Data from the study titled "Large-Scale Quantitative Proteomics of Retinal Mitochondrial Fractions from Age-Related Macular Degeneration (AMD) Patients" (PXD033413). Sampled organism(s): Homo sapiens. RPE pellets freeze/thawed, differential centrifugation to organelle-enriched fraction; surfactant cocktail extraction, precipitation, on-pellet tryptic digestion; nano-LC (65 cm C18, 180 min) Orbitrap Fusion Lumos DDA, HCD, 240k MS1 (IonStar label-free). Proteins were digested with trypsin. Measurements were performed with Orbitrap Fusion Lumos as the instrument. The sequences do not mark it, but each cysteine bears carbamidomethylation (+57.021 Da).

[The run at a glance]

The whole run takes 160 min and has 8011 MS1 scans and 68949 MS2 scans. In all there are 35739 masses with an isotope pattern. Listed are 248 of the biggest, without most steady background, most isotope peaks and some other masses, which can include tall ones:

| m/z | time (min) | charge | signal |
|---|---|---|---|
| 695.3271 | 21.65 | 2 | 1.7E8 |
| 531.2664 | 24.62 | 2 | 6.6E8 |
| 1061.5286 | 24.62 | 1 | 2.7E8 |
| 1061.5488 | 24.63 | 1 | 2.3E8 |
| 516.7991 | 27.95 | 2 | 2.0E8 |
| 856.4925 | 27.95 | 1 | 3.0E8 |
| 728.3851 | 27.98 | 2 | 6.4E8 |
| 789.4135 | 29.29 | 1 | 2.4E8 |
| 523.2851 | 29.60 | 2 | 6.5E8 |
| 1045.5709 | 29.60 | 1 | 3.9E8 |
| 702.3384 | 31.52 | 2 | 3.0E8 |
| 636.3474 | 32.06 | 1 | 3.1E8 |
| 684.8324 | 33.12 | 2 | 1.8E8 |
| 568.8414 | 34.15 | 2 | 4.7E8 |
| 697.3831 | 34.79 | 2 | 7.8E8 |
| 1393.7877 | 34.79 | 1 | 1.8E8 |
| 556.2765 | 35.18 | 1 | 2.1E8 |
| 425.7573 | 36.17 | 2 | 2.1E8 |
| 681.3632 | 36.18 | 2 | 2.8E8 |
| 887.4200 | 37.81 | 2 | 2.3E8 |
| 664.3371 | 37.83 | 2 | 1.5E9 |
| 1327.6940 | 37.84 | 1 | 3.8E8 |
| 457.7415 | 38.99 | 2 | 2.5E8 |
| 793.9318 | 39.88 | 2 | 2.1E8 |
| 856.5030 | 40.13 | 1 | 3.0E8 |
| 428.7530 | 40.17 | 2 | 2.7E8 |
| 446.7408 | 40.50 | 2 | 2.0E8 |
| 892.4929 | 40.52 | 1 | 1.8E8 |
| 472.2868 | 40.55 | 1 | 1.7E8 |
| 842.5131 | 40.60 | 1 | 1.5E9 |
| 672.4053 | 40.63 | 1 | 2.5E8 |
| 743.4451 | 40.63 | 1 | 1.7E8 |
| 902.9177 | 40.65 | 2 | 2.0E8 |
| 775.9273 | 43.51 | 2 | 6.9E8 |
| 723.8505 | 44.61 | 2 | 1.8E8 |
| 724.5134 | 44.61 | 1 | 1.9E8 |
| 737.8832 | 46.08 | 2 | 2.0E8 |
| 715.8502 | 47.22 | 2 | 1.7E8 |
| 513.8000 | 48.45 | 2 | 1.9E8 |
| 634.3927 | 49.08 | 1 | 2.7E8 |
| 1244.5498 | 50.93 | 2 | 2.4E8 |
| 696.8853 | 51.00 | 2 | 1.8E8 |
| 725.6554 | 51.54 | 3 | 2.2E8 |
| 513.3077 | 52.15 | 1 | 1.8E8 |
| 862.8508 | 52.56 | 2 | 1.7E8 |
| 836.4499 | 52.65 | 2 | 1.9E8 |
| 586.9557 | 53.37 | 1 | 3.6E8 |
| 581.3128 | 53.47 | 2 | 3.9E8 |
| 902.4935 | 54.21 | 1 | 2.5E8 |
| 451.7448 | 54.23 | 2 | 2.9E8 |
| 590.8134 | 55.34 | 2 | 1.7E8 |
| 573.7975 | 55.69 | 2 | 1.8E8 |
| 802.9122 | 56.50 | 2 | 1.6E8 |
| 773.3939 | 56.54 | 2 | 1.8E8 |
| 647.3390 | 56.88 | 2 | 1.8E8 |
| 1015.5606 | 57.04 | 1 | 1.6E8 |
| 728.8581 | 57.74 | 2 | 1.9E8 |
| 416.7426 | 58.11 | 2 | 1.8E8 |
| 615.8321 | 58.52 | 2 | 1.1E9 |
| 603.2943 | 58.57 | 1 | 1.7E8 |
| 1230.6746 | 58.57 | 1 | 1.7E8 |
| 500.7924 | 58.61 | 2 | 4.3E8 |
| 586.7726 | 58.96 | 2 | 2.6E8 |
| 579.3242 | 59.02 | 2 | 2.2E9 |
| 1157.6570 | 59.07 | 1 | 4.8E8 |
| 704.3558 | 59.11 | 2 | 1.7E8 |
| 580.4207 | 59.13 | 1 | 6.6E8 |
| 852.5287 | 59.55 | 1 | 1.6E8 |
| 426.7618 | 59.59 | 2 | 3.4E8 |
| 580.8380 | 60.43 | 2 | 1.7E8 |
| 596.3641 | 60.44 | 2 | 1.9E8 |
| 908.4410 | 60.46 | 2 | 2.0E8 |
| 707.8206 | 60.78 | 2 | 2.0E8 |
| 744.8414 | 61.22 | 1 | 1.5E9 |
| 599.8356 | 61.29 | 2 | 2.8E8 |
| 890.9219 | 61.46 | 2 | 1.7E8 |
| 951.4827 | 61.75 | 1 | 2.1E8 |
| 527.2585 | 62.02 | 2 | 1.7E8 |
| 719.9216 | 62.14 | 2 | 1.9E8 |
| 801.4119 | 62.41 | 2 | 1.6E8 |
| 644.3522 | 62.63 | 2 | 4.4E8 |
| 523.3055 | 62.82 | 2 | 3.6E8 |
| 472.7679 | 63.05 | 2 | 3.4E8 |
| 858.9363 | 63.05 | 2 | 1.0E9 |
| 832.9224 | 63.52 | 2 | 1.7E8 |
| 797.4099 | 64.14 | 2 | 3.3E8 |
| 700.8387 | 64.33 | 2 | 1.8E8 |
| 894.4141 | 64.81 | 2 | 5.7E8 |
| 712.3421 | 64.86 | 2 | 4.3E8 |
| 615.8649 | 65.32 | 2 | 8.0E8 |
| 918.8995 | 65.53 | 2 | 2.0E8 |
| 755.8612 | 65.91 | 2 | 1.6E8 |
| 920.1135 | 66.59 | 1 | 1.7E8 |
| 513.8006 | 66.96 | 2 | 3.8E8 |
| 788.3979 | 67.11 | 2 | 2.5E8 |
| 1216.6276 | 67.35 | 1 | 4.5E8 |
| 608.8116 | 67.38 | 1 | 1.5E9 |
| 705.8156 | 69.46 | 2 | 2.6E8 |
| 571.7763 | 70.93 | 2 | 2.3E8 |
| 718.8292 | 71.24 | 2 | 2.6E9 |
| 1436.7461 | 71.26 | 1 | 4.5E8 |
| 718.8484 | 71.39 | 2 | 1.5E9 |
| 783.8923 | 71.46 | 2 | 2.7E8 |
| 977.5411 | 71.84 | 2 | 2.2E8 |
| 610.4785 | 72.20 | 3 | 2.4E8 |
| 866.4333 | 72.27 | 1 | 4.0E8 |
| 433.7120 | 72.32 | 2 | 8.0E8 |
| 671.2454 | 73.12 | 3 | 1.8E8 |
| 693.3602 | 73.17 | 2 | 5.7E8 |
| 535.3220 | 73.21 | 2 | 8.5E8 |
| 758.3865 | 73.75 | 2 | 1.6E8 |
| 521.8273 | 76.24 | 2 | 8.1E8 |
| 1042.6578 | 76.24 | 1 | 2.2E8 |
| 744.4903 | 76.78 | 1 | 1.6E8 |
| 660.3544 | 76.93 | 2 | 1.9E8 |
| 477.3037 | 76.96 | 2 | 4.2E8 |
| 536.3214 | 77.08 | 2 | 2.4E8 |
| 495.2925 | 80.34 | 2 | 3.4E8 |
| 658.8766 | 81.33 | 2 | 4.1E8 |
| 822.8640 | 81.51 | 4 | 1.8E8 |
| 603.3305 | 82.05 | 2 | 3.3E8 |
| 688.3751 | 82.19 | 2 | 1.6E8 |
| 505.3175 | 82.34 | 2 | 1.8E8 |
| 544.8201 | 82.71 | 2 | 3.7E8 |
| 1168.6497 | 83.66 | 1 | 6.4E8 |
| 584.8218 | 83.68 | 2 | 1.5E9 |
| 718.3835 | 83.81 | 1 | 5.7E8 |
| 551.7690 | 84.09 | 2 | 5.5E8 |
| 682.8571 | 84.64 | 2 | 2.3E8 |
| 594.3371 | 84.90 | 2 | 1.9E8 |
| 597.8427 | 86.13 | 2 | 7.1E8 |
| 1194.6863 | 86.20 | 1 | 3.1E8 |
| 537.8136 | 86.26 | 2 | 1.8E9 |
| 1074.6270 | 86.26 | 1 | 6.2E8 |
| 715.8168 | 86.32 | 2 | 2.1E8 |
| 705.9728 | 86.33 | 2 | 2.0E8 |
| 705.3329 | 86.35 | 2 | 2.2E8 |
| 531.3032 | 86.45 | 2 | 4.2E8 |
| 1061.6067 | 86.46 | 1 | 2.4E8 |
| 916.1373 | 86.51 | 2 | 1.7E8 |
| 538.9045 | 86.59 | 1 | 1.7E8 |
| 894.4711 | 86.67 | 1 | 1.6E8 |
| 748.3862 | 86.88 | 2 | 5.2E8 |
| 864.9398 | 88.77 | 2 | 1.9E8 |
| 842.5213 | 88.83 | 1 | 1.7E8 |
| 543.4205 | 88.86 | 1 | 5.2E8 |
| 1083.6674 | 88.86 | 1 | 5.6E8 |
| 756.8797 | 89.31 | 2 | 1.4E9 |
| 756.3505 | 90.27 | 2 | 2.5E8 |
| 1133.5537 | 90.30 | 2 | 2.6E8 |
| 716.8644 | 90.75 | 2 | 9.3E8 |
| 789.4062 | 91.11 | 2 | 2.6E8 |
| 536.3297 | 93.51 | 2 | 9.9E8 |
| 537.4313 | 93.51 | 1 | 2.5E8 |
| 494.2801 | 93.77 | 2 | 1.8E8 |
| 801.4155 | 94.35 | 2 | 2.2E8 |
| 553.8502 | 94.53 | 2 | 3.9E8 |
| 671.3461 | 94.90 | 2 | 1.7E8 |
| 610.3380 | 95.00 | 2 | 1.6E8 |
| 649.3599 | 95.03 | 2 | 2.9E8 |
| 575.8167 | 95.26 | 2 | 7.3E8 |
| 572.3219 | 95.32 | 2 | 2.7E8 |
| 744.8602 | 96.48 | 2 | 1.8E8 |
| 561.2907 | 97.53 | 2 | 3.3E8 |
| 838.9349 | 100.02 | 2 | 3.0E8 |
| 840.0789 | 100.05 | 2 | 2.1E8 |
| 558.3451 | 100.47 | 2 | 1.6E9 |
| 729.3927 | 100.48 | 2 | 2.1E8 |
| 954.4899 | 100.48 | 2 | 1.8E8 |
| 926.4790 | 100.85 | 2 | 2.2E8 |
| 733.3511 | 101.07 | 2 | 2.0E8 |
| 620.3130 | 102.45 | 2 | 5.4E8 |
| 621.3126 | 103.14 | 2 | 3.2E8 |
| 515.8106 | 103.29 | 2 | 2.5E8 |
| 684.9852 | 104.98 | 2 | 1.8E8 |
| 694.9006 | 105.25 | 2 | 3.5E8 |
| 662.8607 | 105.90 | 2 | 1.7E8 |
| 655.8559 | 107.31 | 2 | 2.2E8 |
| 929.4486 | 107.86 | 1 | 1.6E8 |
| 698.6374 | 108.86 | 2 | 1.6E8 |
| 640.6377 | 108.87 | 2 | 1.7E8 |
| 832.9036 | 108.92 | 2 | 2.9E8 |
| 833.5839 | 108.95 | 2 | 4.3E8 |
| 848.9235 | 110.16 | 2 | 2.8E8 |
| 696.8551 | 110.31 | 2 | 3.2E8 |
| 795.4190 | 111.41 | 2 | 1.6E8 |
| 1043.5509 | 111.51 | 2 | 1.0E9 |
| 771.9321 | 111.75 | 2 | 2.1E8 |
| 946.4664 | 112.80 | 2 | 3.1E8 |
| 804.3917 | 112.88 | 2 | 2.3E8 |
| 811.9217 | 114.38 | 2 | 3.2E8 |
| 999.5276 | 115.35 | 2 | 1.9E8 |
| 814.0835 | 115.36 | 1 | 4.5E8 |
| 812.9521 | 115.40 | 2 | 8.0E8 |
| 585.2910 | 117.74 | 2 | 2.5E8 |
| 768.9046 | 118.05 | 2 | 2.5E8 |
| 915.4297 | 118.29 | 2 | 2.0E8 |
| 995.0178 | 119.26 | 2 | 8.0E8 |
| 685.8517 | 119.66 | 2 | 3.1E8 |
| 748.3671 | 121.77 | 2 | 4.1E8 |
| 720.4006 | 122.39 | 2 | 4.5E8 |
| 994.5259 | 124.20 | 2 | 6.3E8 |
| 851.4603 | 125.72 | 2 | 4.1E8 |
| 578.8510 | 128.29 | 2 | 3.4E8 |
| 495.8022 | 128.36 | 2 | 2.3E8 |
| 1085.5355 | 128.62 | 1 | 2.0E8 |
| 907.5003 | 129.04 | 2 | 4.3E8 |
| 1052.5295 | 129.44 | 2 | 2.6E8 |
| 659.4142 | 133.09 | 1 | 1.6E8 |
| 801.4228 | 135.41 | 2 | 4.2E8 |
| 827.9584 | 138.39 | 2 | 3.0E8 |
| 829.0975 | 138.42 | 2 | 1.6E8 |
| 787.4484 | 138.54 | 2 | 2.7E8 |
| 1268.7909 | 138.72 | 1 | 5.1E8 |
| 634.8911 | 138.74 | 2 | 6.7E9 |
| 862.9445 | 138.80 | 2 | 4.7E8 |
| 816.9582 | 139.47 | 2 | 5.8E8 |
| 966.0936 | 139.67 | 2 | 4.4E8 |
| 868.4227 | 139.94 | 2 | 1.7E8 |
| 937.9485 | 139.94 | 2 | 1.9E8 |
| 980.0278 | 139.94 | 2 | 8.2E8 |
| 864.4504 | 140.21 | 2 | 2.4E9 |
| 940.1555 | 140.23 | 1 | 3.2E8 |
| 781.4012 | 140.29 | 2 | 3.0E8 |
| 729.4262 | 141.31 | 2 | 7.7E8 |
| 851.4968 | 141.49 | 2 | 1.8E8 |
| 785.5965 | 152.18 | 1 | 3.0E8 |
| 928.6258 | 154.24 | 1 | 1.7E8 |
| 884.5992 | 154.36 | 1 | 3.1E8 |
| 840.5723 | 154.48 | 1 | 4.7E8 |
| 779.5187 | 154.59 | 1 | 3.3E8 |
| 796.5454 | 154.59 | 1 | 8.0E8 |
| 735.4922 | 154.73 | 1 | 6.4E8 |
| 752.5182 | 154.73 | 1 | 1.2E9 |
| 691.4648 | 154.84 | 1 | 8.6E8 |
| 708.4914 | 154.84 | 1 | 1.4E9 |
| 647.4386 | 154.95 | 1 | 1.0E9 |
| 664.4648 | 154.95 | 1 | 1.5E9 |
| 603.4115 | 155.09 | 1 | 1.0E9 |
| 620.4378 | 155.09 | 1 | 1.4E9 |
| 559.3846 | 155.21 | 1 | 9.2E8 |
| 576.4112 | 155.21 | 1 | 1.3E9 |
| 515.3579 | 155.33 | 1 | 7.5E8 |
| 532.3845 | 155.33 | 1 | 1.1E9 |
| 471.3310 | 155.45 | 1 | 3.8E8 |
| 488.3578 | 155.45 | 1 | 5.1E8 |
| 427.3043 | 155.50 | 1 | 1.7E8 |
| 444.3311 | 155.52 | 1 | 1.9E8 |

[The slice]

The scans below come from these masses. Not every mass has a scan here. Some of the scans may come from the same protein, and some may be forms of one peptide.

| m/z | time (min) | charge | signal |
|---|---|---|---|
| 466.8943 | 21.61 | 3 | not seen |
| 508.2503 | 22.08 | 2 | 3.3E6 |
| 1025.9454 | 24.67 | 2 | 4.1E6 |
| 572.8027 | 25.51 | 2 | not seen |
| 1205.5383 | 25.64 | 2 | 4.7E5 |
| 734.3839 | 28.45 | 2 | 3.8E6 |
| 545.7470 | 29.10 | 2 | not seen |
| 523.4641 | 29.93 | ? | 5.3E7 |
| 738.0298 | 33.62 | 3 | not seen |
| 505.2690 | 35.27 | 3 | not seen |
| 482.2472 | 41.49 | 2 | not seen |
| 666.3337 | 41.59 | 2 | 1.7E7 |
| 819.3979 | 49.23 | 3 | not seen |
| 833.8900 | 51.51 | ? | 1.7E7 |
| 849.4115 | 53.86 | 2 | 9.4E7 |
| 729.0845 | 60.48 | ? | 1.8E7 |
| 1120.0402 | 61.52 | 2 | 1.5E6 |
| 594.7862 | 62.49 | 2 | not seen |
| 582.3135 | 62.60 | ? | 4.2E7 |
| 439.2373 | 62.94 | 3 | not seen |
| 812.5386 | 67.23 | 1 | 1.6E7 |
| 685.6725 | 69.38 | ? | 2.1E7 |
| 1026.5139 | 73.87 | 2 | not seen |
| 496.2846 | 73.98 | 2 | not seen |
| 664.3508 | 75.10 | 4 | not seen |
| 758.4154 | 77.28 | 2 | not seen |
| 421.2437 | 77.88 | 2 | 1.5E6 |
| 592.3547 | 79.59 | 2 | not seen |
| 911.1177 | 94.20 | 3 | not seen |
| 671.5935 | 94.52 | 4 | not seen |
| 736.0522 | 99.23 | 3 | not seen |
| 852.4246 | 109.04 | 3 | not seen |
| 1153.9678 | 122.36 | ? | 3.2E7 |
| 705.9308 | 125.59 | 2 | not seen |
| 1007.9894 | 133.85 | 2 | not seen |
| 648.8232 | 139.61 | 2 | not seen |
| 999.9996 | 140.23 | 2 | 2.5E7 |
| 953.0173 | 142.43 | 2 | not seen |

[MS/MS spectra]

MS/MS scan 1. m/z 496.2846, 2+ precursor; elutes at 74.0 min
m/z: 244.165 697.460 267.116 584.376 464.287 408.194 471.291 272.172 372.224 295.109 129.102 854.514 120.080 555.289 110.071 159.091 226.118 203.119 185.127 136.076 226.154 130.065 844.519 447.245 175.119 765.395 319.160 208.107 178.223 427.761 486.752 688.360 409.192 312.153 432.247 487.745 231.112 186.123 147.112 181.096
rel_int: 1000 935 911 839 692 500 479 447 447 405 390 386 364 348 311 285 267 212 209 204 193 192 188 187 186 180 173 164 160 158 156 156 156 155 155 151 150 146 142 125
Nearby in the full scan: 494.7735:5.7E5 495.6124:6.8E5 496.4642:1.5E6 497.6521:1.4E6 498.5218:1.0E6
Peak assignments: immonium F = 120.080, y1-H2O = 129.102, y1 = 147.112, int GAP = 226.118, y2-H2O = 226.154, b2-CH4SO = 231.112, y2 = 244.165, a2 = 267.116, b2 = 295.109, y4 = 372.224, b3 = 408.194, precursor-CH4SO²⁺ = 464.287, y5 = 471.291, y6 = 584.376, y7 = 697.460, y8 = 844.519
Candidate: M(+15.99)FLLVGAPK
Probability correct: 0.99

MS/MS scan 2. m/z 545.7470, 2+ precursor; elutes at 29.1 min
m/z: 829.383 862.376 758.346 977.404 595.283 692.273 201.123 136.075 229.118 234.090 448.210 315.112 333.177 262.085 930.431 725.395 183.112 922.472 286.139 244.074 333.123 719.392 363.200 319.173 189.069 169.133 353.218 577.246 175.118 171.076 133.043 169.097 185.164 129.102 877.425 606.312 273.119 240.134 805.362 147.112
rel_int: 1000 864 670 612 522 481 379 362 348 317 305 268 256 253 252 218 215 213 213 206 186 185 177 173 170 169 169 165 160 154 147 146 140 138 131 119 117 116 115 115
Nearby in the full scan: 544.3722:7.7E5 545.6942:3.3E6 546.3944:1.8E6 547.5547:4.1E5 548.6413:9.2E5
Peak assignments: y1-H2O = 129.102, y1 = 147.112, a2 = 201.123, b2 = 229.118, b3 = 286.139, y3 = 333.177, y4 = 448.210, y5 = 577.246, y6 = 692.273, y7 = 805.362, y8 = 862.376, y9 = 977.404
Candidate: LDGLDEDGEK
Probability correct: 0.99
Looks chimeric with: CTAYFEGSR [z=2] - y1 = 175.118, b2 = 262.085, y3 = 319.173, b3 = 333.123, y5 = 595.283, y6 = 758.346, y7 = 829.383, y8 = 930.431

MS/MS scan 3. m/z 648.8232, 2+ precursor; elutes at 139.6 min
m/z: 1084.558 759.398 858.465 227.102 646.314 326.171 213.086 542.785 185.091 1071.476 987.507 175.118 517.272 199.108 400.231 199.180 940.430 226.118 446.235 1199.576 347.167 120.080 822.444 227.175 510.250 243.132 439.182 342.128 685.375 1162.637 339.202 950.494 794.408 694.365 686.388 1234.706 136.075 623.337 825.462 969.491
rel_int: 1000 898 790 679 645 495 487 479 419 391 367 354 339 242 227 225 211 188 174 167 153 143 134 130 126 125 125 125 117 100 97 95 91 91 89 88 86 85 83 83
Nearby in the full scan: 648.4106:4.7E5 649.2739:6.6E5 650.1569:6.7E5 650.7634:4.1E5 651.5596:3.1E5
Peak assignments: y1 = 175.118, a2 = 185.091, int PE-CO = 199.108, b2 = 213.086, int PE = 227.102, int LE = 243.132, int PEV = 326.171, int DPE = 342.128, y3 = 347.167, b4 = 439.182, y4 = 446.235, y5 = 517.272, y10²⁺ = 542.785, y6 = 646.314, y7 = 759.398, y8 = 858.465, y9-H2O = 969.491, y9 = 987.507, y10 = 1084.558, y11 = 1199.576
Candidate: PDPEVLEAVGDR
Probability correct: 0.99

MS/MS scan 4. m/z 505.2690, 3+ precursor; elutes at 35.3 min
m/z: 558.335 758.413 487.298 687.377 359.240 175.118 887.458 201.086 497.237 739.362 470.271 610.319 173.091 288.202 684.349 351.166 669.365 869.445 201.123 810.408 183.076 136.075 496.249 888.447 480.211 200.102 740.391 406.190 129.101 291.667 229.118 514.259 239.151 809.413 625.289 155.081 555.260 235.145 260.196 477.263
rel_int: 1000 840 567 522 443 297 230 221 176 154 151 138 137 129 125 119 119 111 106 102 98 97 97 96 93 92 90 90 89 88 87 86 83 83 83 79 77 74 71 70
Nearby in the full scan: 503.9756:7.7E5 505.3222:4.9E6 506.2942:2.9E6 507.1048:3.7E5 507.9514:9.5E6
Peak assignments: int EA-CO = 173.091, y1 = 175.118, int EA-H2O = 183.076, int AQ = 200.102, int EA = 201.086, b2-H2O = 239.151, y2 = 288.202, y3 = 359.240, y4-NH3 = 470.271, y4 = 487.298, b4-H2O = 496.249, b4-NH3 = 497.237, b4 = 514.259, y5 = 558.335, b5-NH3 = 610.319, y6-H2O = 669.365, y6 = 687.377, b6-NH3 = 739.362, y7 = 758.413, b7-H2O = 809.413, y8-H2O = 869.445, y8 = 887.458
Candidate: QKEQLEAEAQALR
Probability correct: 0.99

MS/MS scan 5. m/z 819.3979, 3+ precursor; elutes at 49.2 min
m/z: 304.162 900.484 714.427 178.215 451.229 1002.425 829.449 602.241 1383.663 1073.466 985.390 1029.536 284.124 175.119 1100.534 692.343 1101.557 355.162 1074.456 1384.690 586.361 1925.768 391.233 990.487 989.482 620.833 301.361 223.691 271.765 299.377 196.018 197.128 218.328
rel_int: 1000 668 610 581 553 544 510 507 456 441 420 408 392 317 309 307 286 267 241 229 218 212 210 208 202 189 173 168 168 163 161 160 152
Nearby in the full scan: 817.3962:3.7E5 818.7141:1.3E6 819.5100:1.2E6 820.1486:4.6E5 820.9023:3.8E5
Peak assignments: y1 = 175.119, int DAP = 284.124, int APGE = 355.162, y5 = 586.361, b6 = 602.241, y14²⁺ = 692.343, y7 = 714.427, y8 = 829.449, y9 = 900.484, y10 = 1029.536, y14 = 1383.663
Candidate: RDSAGDRAGDAPGEAEADGAGLQLR with an M+1 precursor
Probability correct: 0.90

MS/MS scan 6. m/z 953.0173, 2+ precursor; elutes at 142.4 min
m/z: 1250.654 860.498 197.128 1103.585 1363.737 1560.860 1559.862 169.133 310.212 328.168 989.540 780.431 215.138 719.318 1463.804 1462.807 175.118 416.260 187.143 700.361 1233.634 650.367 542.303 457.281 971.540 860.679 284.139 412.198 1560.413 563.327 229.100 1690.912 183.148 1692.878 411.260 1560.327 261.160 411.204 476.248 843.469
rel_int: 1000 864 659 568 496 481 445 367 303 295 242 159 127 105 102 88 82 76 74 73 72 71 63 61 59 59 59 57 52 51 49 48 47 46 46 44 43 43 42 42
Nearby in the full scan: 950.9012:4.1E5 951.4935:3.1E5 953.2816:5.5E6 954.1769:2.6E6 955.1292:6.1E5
Peak assignments: y1 = 175.118, a2 = 187.143, b2-H2O = 197.128, b2 = 215.138, int MP = 229.100, int IF = 261.160, int PVI = 310.212, b3-H2O = 328.168, y3 = 416.260, int PVIF = 457.281, int SFLQ = 476.248, b5 = 542.303, y4 = 563.327, y5 = 650.367, y13²⁺ = 780.431, y7-NH3 = 843.469, y7 = 860.498, y8-H2O = 971.540, y8 = 989.540, y9 = 1103.585, y10-NH3 = 1233.634, y10 = 1250.654, y11 = 1363.737, y12 = 1462.807, y12+i = 1463.804, y13 = 1559.862, y13+i = 1560.860, y14 = 1690.912
Candidate: ITMPVIFNEPLSFLQR
Probability correct: 0.99

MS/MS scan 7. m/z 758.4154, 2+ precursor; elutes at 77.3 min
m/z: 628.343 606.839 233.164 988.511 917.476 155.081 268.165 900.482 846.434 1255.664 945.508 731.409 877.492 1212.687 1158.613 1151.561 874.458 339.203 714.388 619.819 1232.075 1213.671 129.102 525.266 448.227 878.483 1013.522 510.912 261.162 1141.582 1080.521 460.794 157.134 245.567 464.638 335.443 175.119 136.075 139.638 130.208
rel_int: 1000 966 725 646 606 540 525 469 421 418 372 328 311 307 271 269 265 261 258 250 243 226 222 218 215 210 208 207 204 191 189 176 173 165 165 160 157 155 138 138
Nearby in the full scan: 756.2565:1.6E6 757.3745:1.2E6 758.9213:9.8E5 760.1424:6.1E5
Peak assignments: int PG = 155.081, y1 = 175.119, a2 = 233.164, b2 = 261.162, int PGL = 268.165, int PGLA = 339.203, int PGLAAD = 525.266, y12-NH3²⁺ = 619.819, y12²⁺ = 628.343, y6-NH3 = 714.388, y6 = 731.409, y7 = 846.434, y8 = 917.476, y9 = 988.511, y11-NH3 = 1141.582, y11 = 1158.613, y12 = 1255.664
Candidate: IFPGLAADQSR(+0.98)ALR
Probability correct: 0.99

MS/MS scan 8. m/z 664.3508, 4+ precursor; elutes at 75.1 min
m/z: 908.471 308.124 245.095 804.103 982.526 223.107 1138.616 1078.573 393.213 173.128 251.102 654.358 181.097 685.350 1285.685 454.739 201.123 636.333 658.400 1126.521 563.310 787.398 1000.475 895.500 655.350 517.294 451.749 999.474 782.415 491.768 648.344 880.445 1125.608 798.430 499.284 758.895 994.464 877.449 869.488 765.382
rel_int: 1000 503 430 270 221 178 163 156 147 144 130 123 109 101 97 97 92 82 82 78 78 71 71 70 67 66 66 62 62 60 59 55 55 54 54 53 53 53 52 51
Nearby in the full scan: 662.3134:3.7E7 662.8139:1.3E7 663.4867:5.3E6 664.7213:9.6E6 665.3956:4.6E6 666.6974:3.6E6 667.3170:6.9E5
Peak assignments: b2-CH4SO = 181.097, b2 = 245.095, b8²⁺ = 451.749, y8²⁺ = 491.768, y4-H2O = 499.284, y4 = 517.294, y5 = 654.358, int PPRPPL = 658.400, b12²⁺ = 685.350, b13²⁺ = 758.895, y6-NH3 = 765.382, y6 = 782.415, b14²⁺ = 787.398, y21³⁺ = 804.103, b16²⁺ = 880.445, y7 = 895.500, y8 = 982.526, y10 = 1138.616, y11 = 1285.685
Candidate: PM(+15.99)PPRPPLPNQQFGVSLQHLQEK
Probability correct: 0.85

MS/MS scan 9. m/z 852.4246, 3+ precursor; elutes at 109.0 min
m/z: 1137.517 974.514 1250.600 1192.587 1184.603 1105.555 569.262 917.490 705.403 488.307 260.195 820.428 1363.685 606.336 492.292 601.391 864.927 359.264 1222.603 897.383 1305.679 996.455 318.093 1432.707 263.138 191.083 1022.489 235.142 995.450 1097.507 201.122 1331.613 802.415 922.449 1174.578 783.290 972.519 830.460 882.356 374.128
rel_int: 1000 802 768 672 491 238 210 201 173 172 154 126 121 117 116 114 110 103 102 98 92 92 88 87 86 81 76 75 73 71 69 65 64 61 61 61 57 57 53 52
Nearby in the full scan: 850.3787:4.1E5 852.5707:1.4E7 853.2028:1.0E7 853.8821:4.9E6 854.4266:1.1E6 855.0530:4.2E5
Peak assignments: int IS = 201.122, y2 = 260.195, int DSD = 318.093, y3 = 359.264, int GSND = 374.128, y4 = 488.307, b5 = 492.292, b11²⁺ = 569.262, y5 = 601.391, b6 = 606.336, b7 = 705.403, b8-H2O = 802.415, b8 = 820.428, y7 = 830.460, y8 = 917.490, y9 = 974.514, b10 = 1022.489, y10 = 1105.555, b11 = 1137.517, y11-H2O = 1174.578, y11 = 1192.587, a12 = 1222.603, b12 = 1250.600, y12 = 1305.679, b13 = 1363.685, b14-H2O = 1432.707
Candidate: AAIVHNVDSDDLISMGSNDIEVLK
Probability correct: 0.99

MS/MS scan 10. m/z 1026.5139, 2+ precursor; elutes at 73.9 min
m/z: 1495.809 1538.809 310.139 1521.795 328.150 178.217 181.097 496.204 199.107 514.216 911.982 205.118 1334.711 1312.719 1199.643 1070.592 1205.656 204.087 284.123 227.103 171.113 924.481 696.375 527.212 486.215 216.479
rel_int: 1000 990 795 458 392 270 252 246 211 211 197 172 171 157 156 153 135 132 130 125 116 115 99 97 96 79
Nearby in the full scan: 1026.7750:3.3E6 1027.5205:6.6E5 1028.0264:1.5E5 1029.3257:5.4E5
Peak assignments: int PT-CO = 171.113, int PT-H2O = 181.097, int PT = 199.107, y2 = 205.118, int EP = 227.103, b3 = 284.123, int EPT-H2O = 310.139, int EPT = 328.150, a5 = 486.215, b5-H2O = 496.204, b5 = 514.216, y17-H2O²⁺ = 924.481, y10 = 1070.592, y11 = 1199.643, y12 = 1312.719, y14-NH3 = 1521.795, y14 = 1538.809
Candidate: GEPTEPEIEARPR(+0.98)LAAESV
Probability correct: 0.30
Alternative assignments: GEPTEPEIEAR(+0.98)PRLAAESV - 0.10
The doubt is over which residue is modified.

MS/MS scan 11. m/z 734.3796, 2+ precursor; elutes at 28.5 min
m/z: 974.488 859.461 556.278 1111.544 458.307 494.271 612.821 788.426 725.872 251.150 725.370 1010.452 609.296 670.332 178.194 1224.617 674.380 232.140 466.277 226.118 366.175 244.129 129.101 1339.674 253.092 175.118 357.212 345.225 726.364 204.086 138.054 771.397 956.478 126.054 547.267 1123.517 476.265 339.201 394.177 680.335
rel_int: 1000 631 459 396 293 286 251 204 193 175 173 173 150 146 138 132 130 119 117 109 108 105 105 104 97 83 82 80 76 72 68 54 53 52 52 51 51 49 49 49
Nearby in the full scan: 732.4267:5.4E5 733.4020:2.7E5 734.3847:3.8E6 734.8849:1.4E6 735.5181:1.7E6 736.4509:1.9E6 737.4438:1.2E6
Peak assignments: y1 = 175.118, b2-H2O = 226.118, y2 = 232.140, b2 = 244.129, int LH = 251.150, int HD = 253.092, b3-H2O = 339.201, y3 = 345.225, b3 = 357.212, int DLH = 366.175, y4 = 458.307, a4 = 466.277, b4-H2O = 476.265, b4 = 494.271, y10-H2O²⁺ = 547.267, y10²⁺ = 556.278, b5 = 609.296, y11²⁺ = 612.821, y12²⁺ = 670.332, y6 = 674.380, b6 = 680.335, precursor-H2O²⁺ = 725.370, precursor-NH3²⁺ = 725.872, y7-NH3 = 771.397, y7 = 788.426, y8 = 859.461, y9-H2O = 956.478, y9 = 974.488, b9 = 1010.452, y10 = 1111.544, y11 = 1224.617
Candidate: KDLHDANTDLIGR
Probability correct: 0.99

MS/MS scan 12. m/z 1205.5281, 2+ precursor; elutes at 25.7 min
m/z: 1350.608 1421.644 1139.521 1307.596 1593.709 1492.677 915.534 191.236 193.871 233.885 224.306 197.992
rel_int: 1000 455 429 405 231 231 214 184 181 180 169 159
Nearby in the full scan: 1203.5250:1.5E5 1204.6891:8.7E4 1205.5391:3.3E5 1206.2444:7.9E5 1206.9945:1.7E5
Peak assignments: y10 = 1139.521, y12 = 1350.608, y13 = 1421.644, y14 = 1492.677, y15 = 1593.709
Candidate: DSGAASEQATAAPNPCSSSSR(+0.98)TTR
Probability correct: 0.40

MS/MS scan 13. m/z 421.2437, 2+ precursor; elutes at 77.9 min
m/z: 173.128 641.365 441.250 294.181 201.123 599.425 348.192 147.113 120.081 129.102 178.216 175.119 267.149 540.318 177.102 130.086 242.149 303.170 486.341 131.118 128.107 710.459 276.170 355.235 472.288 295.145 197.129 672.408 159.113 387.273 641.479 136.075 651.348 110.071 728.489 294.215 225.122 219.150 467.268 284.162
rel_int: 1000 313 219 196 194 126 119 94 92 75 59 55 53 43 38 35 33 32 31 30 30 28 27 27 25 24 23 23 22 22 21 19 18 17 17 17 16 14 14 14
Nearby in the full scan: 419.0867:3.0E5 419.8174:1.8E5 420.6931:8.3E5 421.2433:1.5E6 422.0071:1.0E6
Peak assignments: immonium F = 120.081, y1-H2O = 129.102, y1-NH3 = 130.086, y1 = 147.113, a2 = 173.128, b2 = 201.123, int FF-CO = 267.149, y2-H2O = 276.170, b3-H2O = 284.162, y2 = 294.181, int FF = 295.145, int TVF = 348.192, y3 = 441.250, y4 = 540.318, y5 = 641.365
Candidate: SITVFFK
Probability correct: 0.99

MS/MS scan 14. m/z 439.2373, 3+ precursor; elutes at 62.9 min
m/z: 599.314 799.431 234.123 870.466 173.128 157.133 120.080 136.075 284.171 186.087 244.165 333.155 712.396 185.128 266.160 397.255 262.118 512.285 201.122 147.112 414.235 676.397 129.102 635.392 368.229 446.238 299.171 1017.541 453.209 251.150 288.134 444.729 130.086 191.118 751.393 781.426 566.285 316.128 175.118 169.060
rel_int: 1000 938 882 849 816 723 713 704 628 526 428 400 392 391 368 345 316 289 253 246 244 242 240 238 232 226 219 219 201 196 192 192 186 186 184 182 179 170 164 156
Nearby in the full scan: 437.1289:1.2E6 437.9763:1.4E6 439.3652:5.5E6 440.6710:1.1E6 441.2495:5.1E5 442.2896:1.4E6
Peak assignments: immonium F = 120.080, y1-H2O = 129.102, y1-NH3 = 130.086, y1 = 147.112, a2 = 157.133, int SL-CO = 173.128, b2 = 185.128, int AN = 186.087, int SL = 201.122, int NF-CO = 234.123, int LH = 251.150, int NF = 262.118, y2-H2O = 266.160, y2 = 284.171, b3 = 299.171, int ANF = 333.155, y3 = 397.255, b4 = 446.238, int SDLH = 453.209, y4 = 512.285, y10²⁺ = 566.285, y5 = 599.314, y6 = 712.396, y7-H2O = 781.426, y7 = 799.431, y8 = 870.466, y9 = 1017.541
Candidate: LANFASLSDLHK
Probability correct: 0.99

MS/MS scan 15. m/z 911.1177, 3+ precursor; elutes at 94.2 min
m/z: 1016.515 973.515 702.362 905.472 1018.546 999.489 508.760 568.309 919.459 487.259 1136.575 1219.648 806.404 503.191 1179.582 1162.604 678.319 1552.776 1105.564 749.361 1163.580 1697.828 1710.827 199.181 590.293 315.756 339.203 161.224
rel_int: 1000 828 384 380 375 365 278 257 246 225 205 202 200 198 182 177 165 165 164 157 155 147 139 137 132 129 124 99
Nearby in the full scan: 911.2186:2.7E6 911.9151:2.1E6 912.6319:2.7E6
Peak assignments: b3-H2O = 339.203, y9²⁺ = 508.760, y10²⁺ = 590.293, y5 = 678.319, b14-H2O²⁺ = 702.362, y6 = 749.361, b7 = 806.404, b8 = 905.472, y8 = 919.459, y9-NH3 = 999.489, y9 = 1016.515, b9 = 1018.546, b11 = 1162.604, b22²⁺ = 1163.580, y10 = 1179.582, b12 = 1219.648, b15 = 1552.776, b16-H2O = 1697.828
Candidate: KDLYANTVLSGGTTMYPGIADR(+0.98)MQK
Probability correct: 0.40

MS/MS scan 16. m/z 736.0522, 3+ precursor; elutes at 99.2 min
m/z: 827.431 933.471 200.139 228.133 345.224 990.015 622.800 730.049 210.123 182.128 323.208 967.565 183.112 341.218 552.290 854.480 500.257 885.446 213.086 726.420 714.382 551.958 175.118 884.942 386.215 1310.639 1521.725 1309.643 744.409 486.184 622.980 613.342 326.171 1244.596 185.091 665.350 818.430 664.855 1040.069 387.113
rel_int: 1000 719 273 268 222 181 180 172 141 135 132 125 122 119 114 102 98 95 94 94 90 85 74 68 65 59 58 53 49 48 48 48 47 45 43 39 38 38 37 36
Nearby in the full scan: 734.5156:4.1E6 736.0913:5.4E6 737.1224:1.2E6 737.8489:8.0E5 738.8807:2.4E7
Peak assignments: y1 = 175.118, int PD-CO = 185.091, a2 = 200.139, b2-H2O = 210.123, int PD = 213.086, b2 = 228.133, b3-H2O = 323.208, int LPD = 326.171, b3 = 341.218, y3 = 345.224, y12²⁺ = 664.855, y12²⁺+i = 665.350, y13²⁺ = 714.382, precursor-H2O³⁺ = 730.049, y6 = 744.409, y15-H2O²⁺ = 818.430, y15²⁺ = 827.431, y16²⁺ = 884.942, y16²⁺+i = 885.446, y17²⁺ = 933.471, y18²⁺ = 990.015
Candidate: QVLPDPEVLEAVGDRQDGLR
Probability correct: 0.90

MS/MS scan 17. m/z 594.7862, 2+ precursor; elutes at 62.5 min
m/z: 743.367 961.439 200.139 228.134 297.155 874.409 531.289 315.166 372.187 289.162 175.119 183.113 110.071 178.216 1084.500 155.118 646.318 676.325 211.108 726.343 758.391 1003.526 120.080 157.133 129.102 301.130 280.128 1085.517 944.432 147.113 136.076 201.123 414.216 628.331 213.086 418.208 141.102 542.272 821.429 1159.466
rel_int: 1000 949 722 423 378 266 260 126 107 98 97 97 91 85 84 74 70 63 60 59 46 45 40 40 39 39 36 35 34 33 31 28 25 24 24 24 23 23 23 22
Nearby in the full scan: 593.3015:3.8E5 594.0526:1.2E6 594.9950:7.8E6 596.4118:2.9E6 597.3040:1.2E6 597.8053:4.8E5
Peak assignments: y1 = 175.119, int LS-H2O = 183.113, a2 = 200.139, int LS = 201.123, b2-NH3 = 211.108, int PD = 213.086, b2 = 228.134, y2 = 289.162, b3-H2O = 297.155, b3 = 315.166, y6²⁺ = 372.187, y3 = 418.208, y4 = 531.289, y5 = 646.318, y6-NH3 = 726.343, y6 = 743.367, y7 = 874.409, y8 = 961.439
Candidate: NLSMPDLENR
Probability correct: 0.99

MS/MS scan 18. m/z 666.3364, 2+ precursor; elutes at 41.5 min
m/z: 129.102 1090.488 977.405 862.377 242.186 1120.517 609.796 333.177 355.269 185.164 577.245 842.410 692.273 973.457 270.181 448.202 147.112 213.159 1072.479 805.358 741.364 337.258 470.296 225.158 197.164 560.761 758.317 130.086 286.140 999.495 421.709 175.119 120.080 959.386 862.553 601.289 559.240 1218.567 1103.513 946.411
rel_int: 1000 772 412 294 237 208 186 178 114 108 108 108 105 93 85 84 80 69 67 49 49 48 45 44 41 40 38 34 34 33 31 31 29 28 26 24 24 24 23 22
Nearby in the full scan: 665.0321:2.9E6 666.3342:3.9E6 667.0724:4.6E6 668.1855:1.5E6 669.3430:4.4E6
Against scan 2, the neutral mass is about 241.18 Da heavier. Shared peaks include scan 2's y1, y3, y4, y5, y6, y7, y8 and y9. Moved by the same mass: scan 2's b2 to 470.296 (b4 here).
Peak assignments: y1-H2O = 129.102, y1-NH3 = 130.086, y1 = 147.112, b2-NH3 = 225.158, b2 = 242.186, int LDG = 286.140, y3 = 333.177, b3-H2O = 337.258, b3 = 355.269, y4 = 448.202, b4 = 470.296, y5-H2O = 559.240, y5 = 577.245, y11²⁺ = 609.796, y6 = 692.273, y7 = 805.358, y8 = 862.377, y9-H2O = 959.386, y9 = 977.405, b9 = 999.495, y10-H2O = 1072.479, y10 = 1090.488
Candidate: LKLDGLDEDGEK
Probability correct: 0.99

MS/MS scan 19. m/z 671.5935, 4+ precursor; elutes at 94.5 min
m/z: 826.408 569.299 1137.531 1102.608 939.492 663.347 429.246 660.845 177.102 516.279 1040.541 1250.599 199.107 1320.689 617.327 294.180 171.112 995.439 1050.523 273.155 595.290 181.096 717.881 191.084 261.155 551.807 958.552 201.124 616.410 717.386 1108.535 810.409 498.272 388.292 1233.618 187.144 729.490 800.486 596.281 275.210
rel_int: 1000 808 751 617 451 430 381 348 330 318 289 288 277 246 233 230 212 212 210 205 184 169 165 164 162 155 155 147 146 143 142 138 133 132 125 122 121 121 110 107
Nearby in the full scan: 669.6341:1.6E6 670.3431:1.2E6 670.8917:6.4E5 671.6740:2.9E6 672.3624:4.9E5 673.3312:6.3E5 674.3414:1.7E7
Relative to scan 9, this peptide measures about 128.09 Da heavier. Shared peaks include that scan's b11 and b12. Moved by the same mass: scan 9's y2 to 388.292 (y3 here), y4 to 616.410 (y5 here), y5 to 729.490 (y6 here), y7 to 958.552 (y8 here), y9 to 1102.608 (y10 here).
Peak assignments: y2 = 275.210, y3 = 388.292, y14³⁺ = 516.279, y10²⁺ = 551.807, y5 = 616.410, y11²⁺ = 617.327, y12²⁺ = 660.845, y13²⁺ = 717.386, y13²⁺+i = 717.881, y6 = 729.490, y8 = 958.552, y10 = 1102.608, b11 = 1137.531, b12 = 1250.599, y12 = 1320.689
Candidate: AAIVHNVDSDDLISMGSNDIEVLKK
Probability correct: 0.90
Looks chimeric with: GFPTIYFSPANK [z=2] - y2 = 261.155, y4 = 429.246, y6 = 663.347, b7 = 826.408, y8 = 939.492, y9 = 1040.541

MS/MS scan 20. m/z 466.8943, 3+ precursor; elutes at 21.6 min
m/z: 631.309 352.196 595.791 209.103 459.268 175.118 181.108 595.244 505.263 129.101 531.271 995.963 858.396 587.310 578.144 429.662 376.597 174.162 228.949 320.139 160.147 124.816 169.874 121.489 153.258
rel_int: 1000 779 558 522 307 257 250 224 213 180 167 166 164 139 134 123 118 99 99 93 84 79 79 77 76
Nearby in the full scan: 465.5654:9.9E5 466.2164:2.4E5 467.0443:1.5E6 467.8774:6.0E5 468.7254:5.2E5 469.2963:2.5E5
Peak assignments: y1 = 175.118, a2 = 181.108, b2 = 209.103, b3-H2O = 320.139, y6²⁺ = 352.196, y10²⁺ = 531.271, y11²⁺ = 595.791, y12²⁺ = 631.309
Candidate: HAESVGDGERVSR
Probability correct: 0.90

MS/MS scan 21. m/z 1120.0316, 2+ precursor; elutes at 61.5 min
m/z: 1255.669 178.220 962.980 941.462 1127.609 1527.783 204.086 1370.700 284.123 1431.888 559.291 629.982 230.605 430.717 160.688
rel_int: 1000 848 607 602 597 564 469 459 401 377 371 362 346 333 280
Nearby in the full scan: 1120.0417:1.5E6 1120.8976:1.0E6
Peak assignments: int DAP = 284.123, y5 = 559.291, y19²⁺ = 962.980, y10 = 1127.609, y12 = 1255.669, y13 = 1370.700
Candidate: AGDAPGEAEADGAGLQLR(+0.98)EASPR
Probability correct: 0.60

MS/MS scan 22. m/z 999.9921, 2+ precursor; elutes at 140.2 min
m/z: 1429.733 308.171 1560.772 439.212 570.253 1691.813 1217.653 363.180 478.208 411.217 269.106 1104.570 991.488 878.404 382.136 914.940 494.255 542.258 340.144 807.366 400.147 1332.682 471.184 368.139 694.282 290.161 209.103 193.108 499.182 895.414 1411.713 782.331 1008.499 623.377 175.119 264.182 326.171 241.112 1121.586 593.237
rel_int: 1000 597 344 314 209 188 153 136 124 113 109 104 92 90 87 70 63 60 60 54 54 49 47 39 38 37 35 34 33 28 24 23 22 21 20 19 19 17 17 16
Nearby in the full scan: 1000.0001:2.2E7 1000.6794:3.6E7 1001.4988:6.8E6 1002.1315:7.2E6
Peak assignments: y1 = 175.119, int AH = 209.103, int HM-CO = 241.112, int HM = 269.106, b3-H2O = 290.161, b3 = 308.171, int PDI = 326.171, int AHM = 340.144, y3 = 363.180, int HMM = 400.147, a4 = 411.217, b4 = 439.212, int AHMM = 471.184, y4 = 478.208, a5 = 542.258, b5 = 570.253, y5 = 593.237, int PDILLA = 623.377, y6 = 694.282, b7 = 782.331, y7 = 807.366, y8 = 878.404, b8 = 895.414, y16²⁺ = 914.940, y9 = 991.488, b9 = 1008.499, y10 = 1104.570, b10 = 1121.586, y11 = 1217.653, y12 = 1332.682, y13-H2O = 1411.713, y13 = 1429.733, y14 = 1560.772, y15 = 1691.813
Candidate: VAHMMPDILLALTDDMGR
Probability correct: 0.99

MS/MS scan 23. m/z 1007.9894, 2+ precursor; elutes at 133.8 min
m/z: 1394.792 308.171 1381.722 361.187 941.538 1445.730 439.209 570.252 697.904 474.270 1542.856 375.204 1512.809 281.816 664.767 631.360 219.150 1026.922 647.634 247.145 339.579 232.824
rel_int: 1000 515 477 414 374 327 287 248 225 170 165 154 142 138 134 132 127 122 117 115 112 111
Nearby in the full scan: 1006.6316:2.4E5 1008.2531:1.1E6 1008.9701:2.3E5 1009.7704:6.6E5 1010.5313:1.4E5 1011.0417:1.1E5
Against scan 22, this peptide measures about 15.99 Da heavier. The peaks in common include that scan's b3, b4 and b5. Shifted by that mass: scan 22's y13 to 1445.730.
Peak assignments: b3 = 308.171, b4 = 439.209, b5 = 570.252, y13 = 1445.730
Candidate: VAHMMPDILLALTDDM(+15.99)GR
Probability correct: 0.60

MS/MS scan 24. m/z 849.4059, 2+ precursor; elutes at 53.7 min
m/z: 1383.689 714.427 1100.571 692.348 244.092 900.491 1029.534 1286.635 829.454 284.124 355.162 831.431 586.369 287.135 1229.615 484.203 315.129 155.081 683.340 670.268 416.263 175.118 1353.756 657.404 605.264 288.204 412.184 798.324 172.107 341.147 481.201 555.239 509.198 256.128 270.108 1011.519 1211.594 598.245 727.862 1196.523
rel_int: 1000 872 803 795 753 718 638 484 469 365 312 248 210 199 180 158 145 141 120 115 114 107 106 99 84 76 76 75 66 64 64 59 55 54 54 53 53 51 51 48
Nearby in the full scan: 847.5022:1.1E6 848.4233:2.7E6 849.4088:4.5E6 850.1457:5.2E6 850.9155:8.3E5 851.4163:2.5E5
Peak assignments: int PG = 155.081, y1 = 175.118, b3 = 244.092, int DAP = 284.124, a4 = 287.135, y2 = 288.204, b4 = 315.129, int GDAP = 341.147, int APGE = 355.162, b5 = 412.184, y3 = 416.263, int PGEAE = 484.203, int PGEAEA = 555.239, y5 = 586.369, b7 = 598.245, y6 = 657.404, y14-H2O²⁺ = 683.340, y14²⁺ = 692.348, y7 = 714.427, y15²⁺ = 727.862, b9 = 798.324, y8 = 829.454, y9 = 900.491, y10-H2O = 1011.519, y10 = 1029.534, y11 = 1100.571, y12-H2O = 1211.594, y12 = 1229.615, y13 = 1286.635, y14 = 1383.689
Candidate: AGDAPGEAEADGAGLQLR
Probability correct: 0.99

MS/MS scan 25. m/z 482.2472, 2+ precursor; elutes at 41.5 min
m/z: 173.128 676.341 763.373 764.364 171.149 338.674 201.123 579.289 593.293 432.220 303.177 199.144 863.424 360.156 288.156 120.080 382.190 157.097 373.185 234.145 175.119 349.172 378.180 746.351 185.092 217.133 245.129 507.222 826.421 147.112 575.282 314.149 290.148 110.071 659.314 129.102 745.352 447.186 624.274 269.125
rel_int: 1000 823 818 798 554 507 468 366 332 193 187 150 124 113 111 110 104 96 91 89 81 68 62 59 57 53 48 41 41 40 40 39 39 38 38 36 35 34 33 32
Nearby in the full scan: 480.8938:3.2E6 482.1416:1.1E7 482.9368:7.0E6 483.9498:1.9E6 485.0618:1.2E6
Peak assignments: immonium F = 120.080, y1-H2O = 129.102, y1 = 147.112, a2 = 171.149, b2 = 199.144, y2 = 234.145, int GNP = 269.125, y3 = 349.172, int PFD = 360.156, y8²⁺ = 432.220, int PFDS = 447.186, y5-H2O = 575.282, y5 = 593.293, y7-H2O = 746.351, y7 = 764.364, y8 = 863.424
Candidate: VVGNPFDSK with an M+1 precursor
Probability correct: 0.80

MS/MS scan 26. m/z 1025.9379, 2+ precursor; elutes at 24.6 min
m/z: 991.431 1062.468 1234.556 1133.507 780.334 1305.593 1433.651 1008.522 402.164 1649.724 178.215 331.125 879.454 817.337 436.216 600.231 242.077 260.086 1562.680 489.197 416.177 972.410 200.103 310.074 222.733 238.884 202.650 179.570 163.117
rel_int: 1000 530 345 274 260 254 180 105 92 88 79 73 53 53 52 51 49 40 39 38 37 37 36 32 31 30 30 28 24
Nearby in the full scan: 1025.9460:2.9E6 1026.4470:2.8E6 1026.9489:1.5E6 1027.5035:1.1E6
Peak assignments: int QA = 200.103, b3-H2O = 242.077, b3 = 260.086, b4 = 331.125, b5 = 402.164, int ASEQ = 416.177, y4 = 436.216, b6 = 489.197, b7-H2O = 600.231, y7 = 780.334, b9 = 817.337, y9 = 991.431, y10 = 1062.468, y11 = 1133.507, y12 = 1234.556, y13 = 1305.593, y14 = 1433.651, y15 = 1562.680, y16 = 1649.724
Candidate: DSGAASEQATAAPNPCSSSSR
Probability correct: 0.99

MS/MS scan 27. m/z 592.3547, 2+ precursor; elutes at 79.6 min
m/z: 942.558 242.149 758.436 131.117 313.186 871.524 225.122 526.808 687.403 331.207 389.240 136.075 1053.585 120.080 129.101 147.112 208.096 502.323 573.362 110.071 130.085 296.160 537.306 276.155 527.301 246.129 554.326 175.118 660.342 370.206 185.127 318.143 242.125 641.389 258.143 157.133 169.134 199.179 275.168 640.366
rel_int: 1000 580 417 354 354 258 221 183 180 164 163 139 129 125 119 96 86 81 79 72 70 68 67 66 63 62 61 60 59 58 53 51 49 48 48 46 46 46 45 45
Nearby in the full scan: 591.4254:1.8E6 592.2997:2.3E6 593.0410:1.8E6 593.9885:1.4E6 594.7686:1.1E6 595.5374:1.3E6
Peak assignments: y1-H2O = 129.101, y1-NH3 = 130.085, y1 = 147.112, int AL-CO = 157.133, int AL = 185.127, b2-NH3 = 225.122, b2 = 242.149, y2-H2O = 258.143, y2 = 276.155, b3-NH3 = 296.160, b3 = 313.186, int ALAN = 370.206, y3 = 389.240, y4 = 502.323, y10-H2O²⁺ = 526.808, y10-NH3²⁺ = 527.301, y5 = 573.362, y6 = 687.403, y7 = 758.436, y8 = 871.524, y9 = 942.558, y10-NH3 = 1053.585
Candidate: LQALANALLEK
Probability correct: 0.99

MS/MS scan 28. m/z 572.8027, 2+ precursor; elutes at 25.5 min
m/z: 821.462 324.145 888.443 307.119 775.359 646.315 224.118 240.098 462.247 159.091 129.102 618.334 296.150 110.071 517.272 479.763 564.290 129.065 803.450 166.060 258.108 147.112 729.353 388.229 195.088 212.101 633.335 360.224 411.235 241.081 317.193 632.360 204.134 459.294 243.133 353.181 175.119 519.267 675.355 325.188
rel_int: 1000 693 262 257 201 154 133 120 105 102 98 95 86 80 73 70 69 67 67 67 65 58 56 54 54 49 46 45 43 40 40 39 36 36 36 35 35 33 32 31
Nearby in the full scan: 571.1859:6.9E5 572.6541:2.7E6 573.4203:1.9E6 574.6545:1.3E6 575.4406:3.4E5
Peak assignments: immonium H = 110.071, int GA = 129.065, y1-H2O = 129.102, y1 = 147.112, immonium W = 159.091, y2 = 204.134, a2 = 296.150, b2 = 324.145, y4 = 360.224, y9²⁺ = 411.235, y5 = 459.294, int PGAHV = 462.247, y10²⁺ = 479.763, int PGAHVG = 519.267, precursor-NH3²⁺ = 564.290, y9 = 821.462
Candidate: WHPGAHVGVGK
Probability correct: 0.99
Looks chimeric with: EQLEEEAAAR [z=2] - y1 = 175.119, b2 = 258.108, y3 = 317.193, y4 = 388.229, y5 = 517.272, y6 = 646.315, y7 = 775.359, y8 = 888.443

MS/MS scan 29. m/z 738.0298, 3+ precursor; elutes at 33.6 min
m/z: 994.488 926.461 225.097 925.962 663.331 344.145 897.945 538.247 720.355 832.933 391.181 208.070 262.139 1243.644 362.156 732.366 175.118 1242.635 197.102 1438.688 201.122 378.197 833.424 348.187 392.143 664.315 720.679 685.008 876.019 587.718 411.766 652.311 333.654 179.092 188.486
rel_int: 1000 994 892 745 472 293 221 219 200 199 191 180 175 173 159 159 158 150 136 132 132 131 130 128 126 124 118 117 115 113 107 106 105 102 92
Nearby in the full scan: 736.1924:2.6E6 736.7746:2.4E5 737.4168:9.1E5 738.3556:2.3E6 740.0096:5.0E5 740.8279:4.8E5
Peak assignments: y1 = 175.118, a2 = 197.102, b2 = 225.097, b3-H2O = 344.145, int IAY = 348.187, b3 = 362.156, y16³⁺ = 663.331, y13²⁺ = 832.933, y15²⁺ = 925.962, y15²⁺+i = 926.461, y16²⁺ = 994.488
Candidate: SHHGEHERPEFIAYPHLR
Probability correct: 0.60

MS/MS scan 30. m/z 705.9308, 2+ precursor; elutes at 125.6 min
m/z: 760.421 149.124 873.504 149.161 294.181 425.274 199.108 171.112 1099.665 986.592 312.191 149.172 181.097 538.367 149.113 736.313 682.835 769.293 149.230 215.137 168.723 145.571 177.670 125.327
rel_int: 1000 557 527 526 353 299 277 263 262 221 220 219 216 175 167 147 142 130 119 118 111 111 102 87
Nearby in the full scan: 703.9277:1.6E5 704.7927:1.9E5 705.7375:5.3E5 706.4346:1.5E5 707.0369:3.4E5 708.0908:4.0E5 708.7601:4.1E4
Peak assignments: a2 = 171.112, b2-H2O = 181.097, b2 = 199.108, int TI = 215.137, b3-H2O = 294.181, b3 = 312.191, b4 = 425.274, b5 = 538.367, y8 = 760.421, y9 = 873.504, y10 = 986.592, y11 = 1099.665
Candidate: PTILLLPGLTGTSK
Probability correct: 0.90

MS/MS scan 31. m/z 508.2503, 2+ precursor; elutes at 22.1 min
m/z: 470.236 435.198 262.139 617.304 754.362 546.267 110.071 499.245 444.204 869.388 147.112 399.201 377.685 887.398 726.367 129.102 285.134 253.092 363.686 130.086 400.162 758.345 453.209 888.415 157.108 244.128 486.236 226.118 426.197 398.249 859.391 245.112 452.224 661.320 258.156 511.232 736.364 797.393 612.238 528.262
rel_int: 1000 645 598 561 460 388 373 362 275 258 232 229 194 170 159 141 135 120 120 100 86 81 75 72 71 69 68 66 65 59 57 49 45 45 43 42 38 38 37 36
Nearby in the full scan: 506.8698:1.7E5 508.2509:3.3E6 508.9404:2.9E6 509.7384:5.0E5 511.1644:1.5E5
Peak assignments: immonium H = 110.071, y1-H2O = 129.102, y1-NH3 = 130.086, y1 = 147.112, y2-H2O = 244.128, y2-NH3 = 245.112, int HD = 253.092, b2 = 258.156, y2 = 262.139, int FH = 285.134, b6²⁺ = 377.685, y3 = 399.201, int DFH = 400.162, b7-H2O²⁺ = 426.197, b7²⁺ = 435.198, b4-H2O = 452.224, b4-NH3 = 453.209, b4 = 470.236, precursor-H2O²⁺ = 499.245, y4 = 546.267, int PDFHD = 612.238, b5 = 617.304, a6 = 726.367, b6 = 754.362, y6 = 758.345, y7 = 859.391, b7 = 869.388
Candidate: RTPDFHDK
Probability correct: 0.99

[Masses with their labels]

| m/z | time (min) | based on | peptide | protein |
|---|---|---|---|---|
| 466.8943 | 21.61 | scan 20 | HAESVGDGERVSR | LRPAP1 |
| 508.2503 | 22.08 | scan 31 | RTPDFHDK | COX7B |
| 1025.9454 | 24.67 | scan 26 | DSGAASEQATAAPNPCSSSSR | LMF2 |
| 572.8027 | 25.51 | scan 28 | WHPGAHVGVGK | MRPL27 |
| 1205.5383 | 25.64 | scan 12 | DSGAASEQATAAPNPCSSSSR(+0.98)TTR (only a guess) | LMF2, if the peptide is right |
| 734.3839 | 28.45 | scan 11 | KDLHDANTDLIGR | SLC16A1 |
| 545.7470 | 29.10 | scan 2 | LDGLDEDGEK | LRPAP1 |
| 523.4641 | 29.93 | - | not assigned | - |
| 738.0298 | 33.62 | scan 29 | SHHGEHERPEFIAYPHLR (uncertain) | COX6A1, if the peptide is right |
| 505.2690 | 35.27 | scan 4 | QKEQLEAEAQALR | PBXIP1 |
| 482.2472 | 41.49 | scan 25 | VVGNPFDSK with an M+1 precursor (uncertain) | ALDH2, if the peptide is right |
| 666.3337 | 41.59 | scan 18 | LKLDGLDEDGEK | LRPAP1 |
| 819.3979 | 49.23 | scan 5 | RDSAGDRAGDAPGEAEADGAGLQLR with an M+1 precursor | SLC16A8 |
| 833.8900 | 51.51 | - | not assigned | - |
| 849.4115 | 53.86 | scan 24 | AGDAPGEAEADGAGLQLR | SLC16A8 |
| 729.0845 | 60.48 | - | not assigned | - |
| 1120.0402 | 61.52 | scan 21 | AGDAPGEAEADGAGLQLR(+0.98)EASPR (uncertain) | SLC16A8, if the peptide is right |
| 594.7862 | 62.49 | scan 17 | NLSMPDLENR | SNTB2 |
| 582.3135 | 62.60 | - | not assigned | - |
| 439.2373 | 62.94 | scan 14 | LANFASLSDLHK | NUDT19 |
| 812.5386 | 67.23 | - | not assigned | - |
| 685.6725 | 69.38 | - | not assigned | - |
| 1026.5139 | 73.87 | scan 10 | GEPTEPEIEARPR(+0.98)LAAESV (only a guess) | SLC16A8, if the peptide is right |
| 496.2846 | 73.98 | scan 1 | M(+15.99)FLLVGAPK | ITGAV |
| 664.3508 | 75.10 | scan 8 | PM(+15.99)PPRPPLPNQQFGVSLQHLQEK | ARHGAP1 |
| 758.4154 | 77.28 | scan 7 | IFPGLAADQSR(+0.98)ALR | SNTB2 |
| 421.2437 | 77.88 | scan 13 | SITVFFK | SLC16A1 |
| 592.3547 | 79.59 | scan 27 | LQALANALLEK | SPG7 |
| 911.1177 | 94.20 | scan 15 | KDLYANTVLSGGTTMYPGIADR(+0.98)MQK (only a guess) | ACTG1 (or a close relative), if the peptide is right |
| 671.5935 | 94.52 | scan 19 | AAIVHNVDSDDLISMGSNDIEVLKK | RNF13 |
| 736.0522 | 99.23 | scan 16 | QVLPDPEVLEAVGDRQDGLR | PBXIP1 |
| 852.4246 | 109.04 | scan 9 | AAIVHNVDSDDLISMGSNDIEVLK | RNF13 |
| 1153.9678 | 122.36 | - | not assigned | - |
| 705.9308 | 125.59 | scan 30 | PTILLLPGLTGTSK | ABHD3 |
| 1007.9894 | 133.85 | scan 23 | VAHMMPDILLALTDDM(+15.99)GR (uncertain) | LRAT, if the peptide is right |
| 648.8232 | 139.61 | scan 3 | PDPEVLEAVGDR | PBXIP1 |
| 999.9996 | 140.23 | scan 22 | VAHMMPDILLALTDDMGR | LRAT |
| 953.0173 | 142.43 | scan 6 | ITMPVIFNEPLSFLQR | OSBPL1A |

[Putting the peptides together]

- Scans 2, 18 and 20: 3 peptides of Alpha-2-macroglobulin receptor-associated protein (LRPAP1, P30533). These scans cover residues 96-107 and 307-319 of its 357 residues.
- Scans 3, 4 and 16: 3 peptides of Pre-B-cell leukemia transcription factor-interacting protein 1 (PBXIP1, Q96AQ6). These scans cover residues 231-250 and 383-395 of its 731 residues.
- Scans 5 and 24: 2 peptides of Monocarboxylate transporter 3 (SLC16A8, O95907). These scans cover residues 206-230 of its 504 residues. Scans 10 and 21 may belong here too.
- Scans 7 and 17: 2 peptides of Beta-2-syntrophin (SNTB2, Q13425). These scans cover residues 145-158 and 256-265 of its 540 residues.
- Scans 9 and 19: 2 peptides of E3 ubiquitin-protein ligase RNF13 (RNF13, O43567). These scans cover residues 118-142 of its 381 residues.
- Scans 11 and 13: 2 peptides of Monocarboxylate transporter 1 (SLC16A1, P53985). These scans cover residues 39-45 and 224-236 of its 500 residues.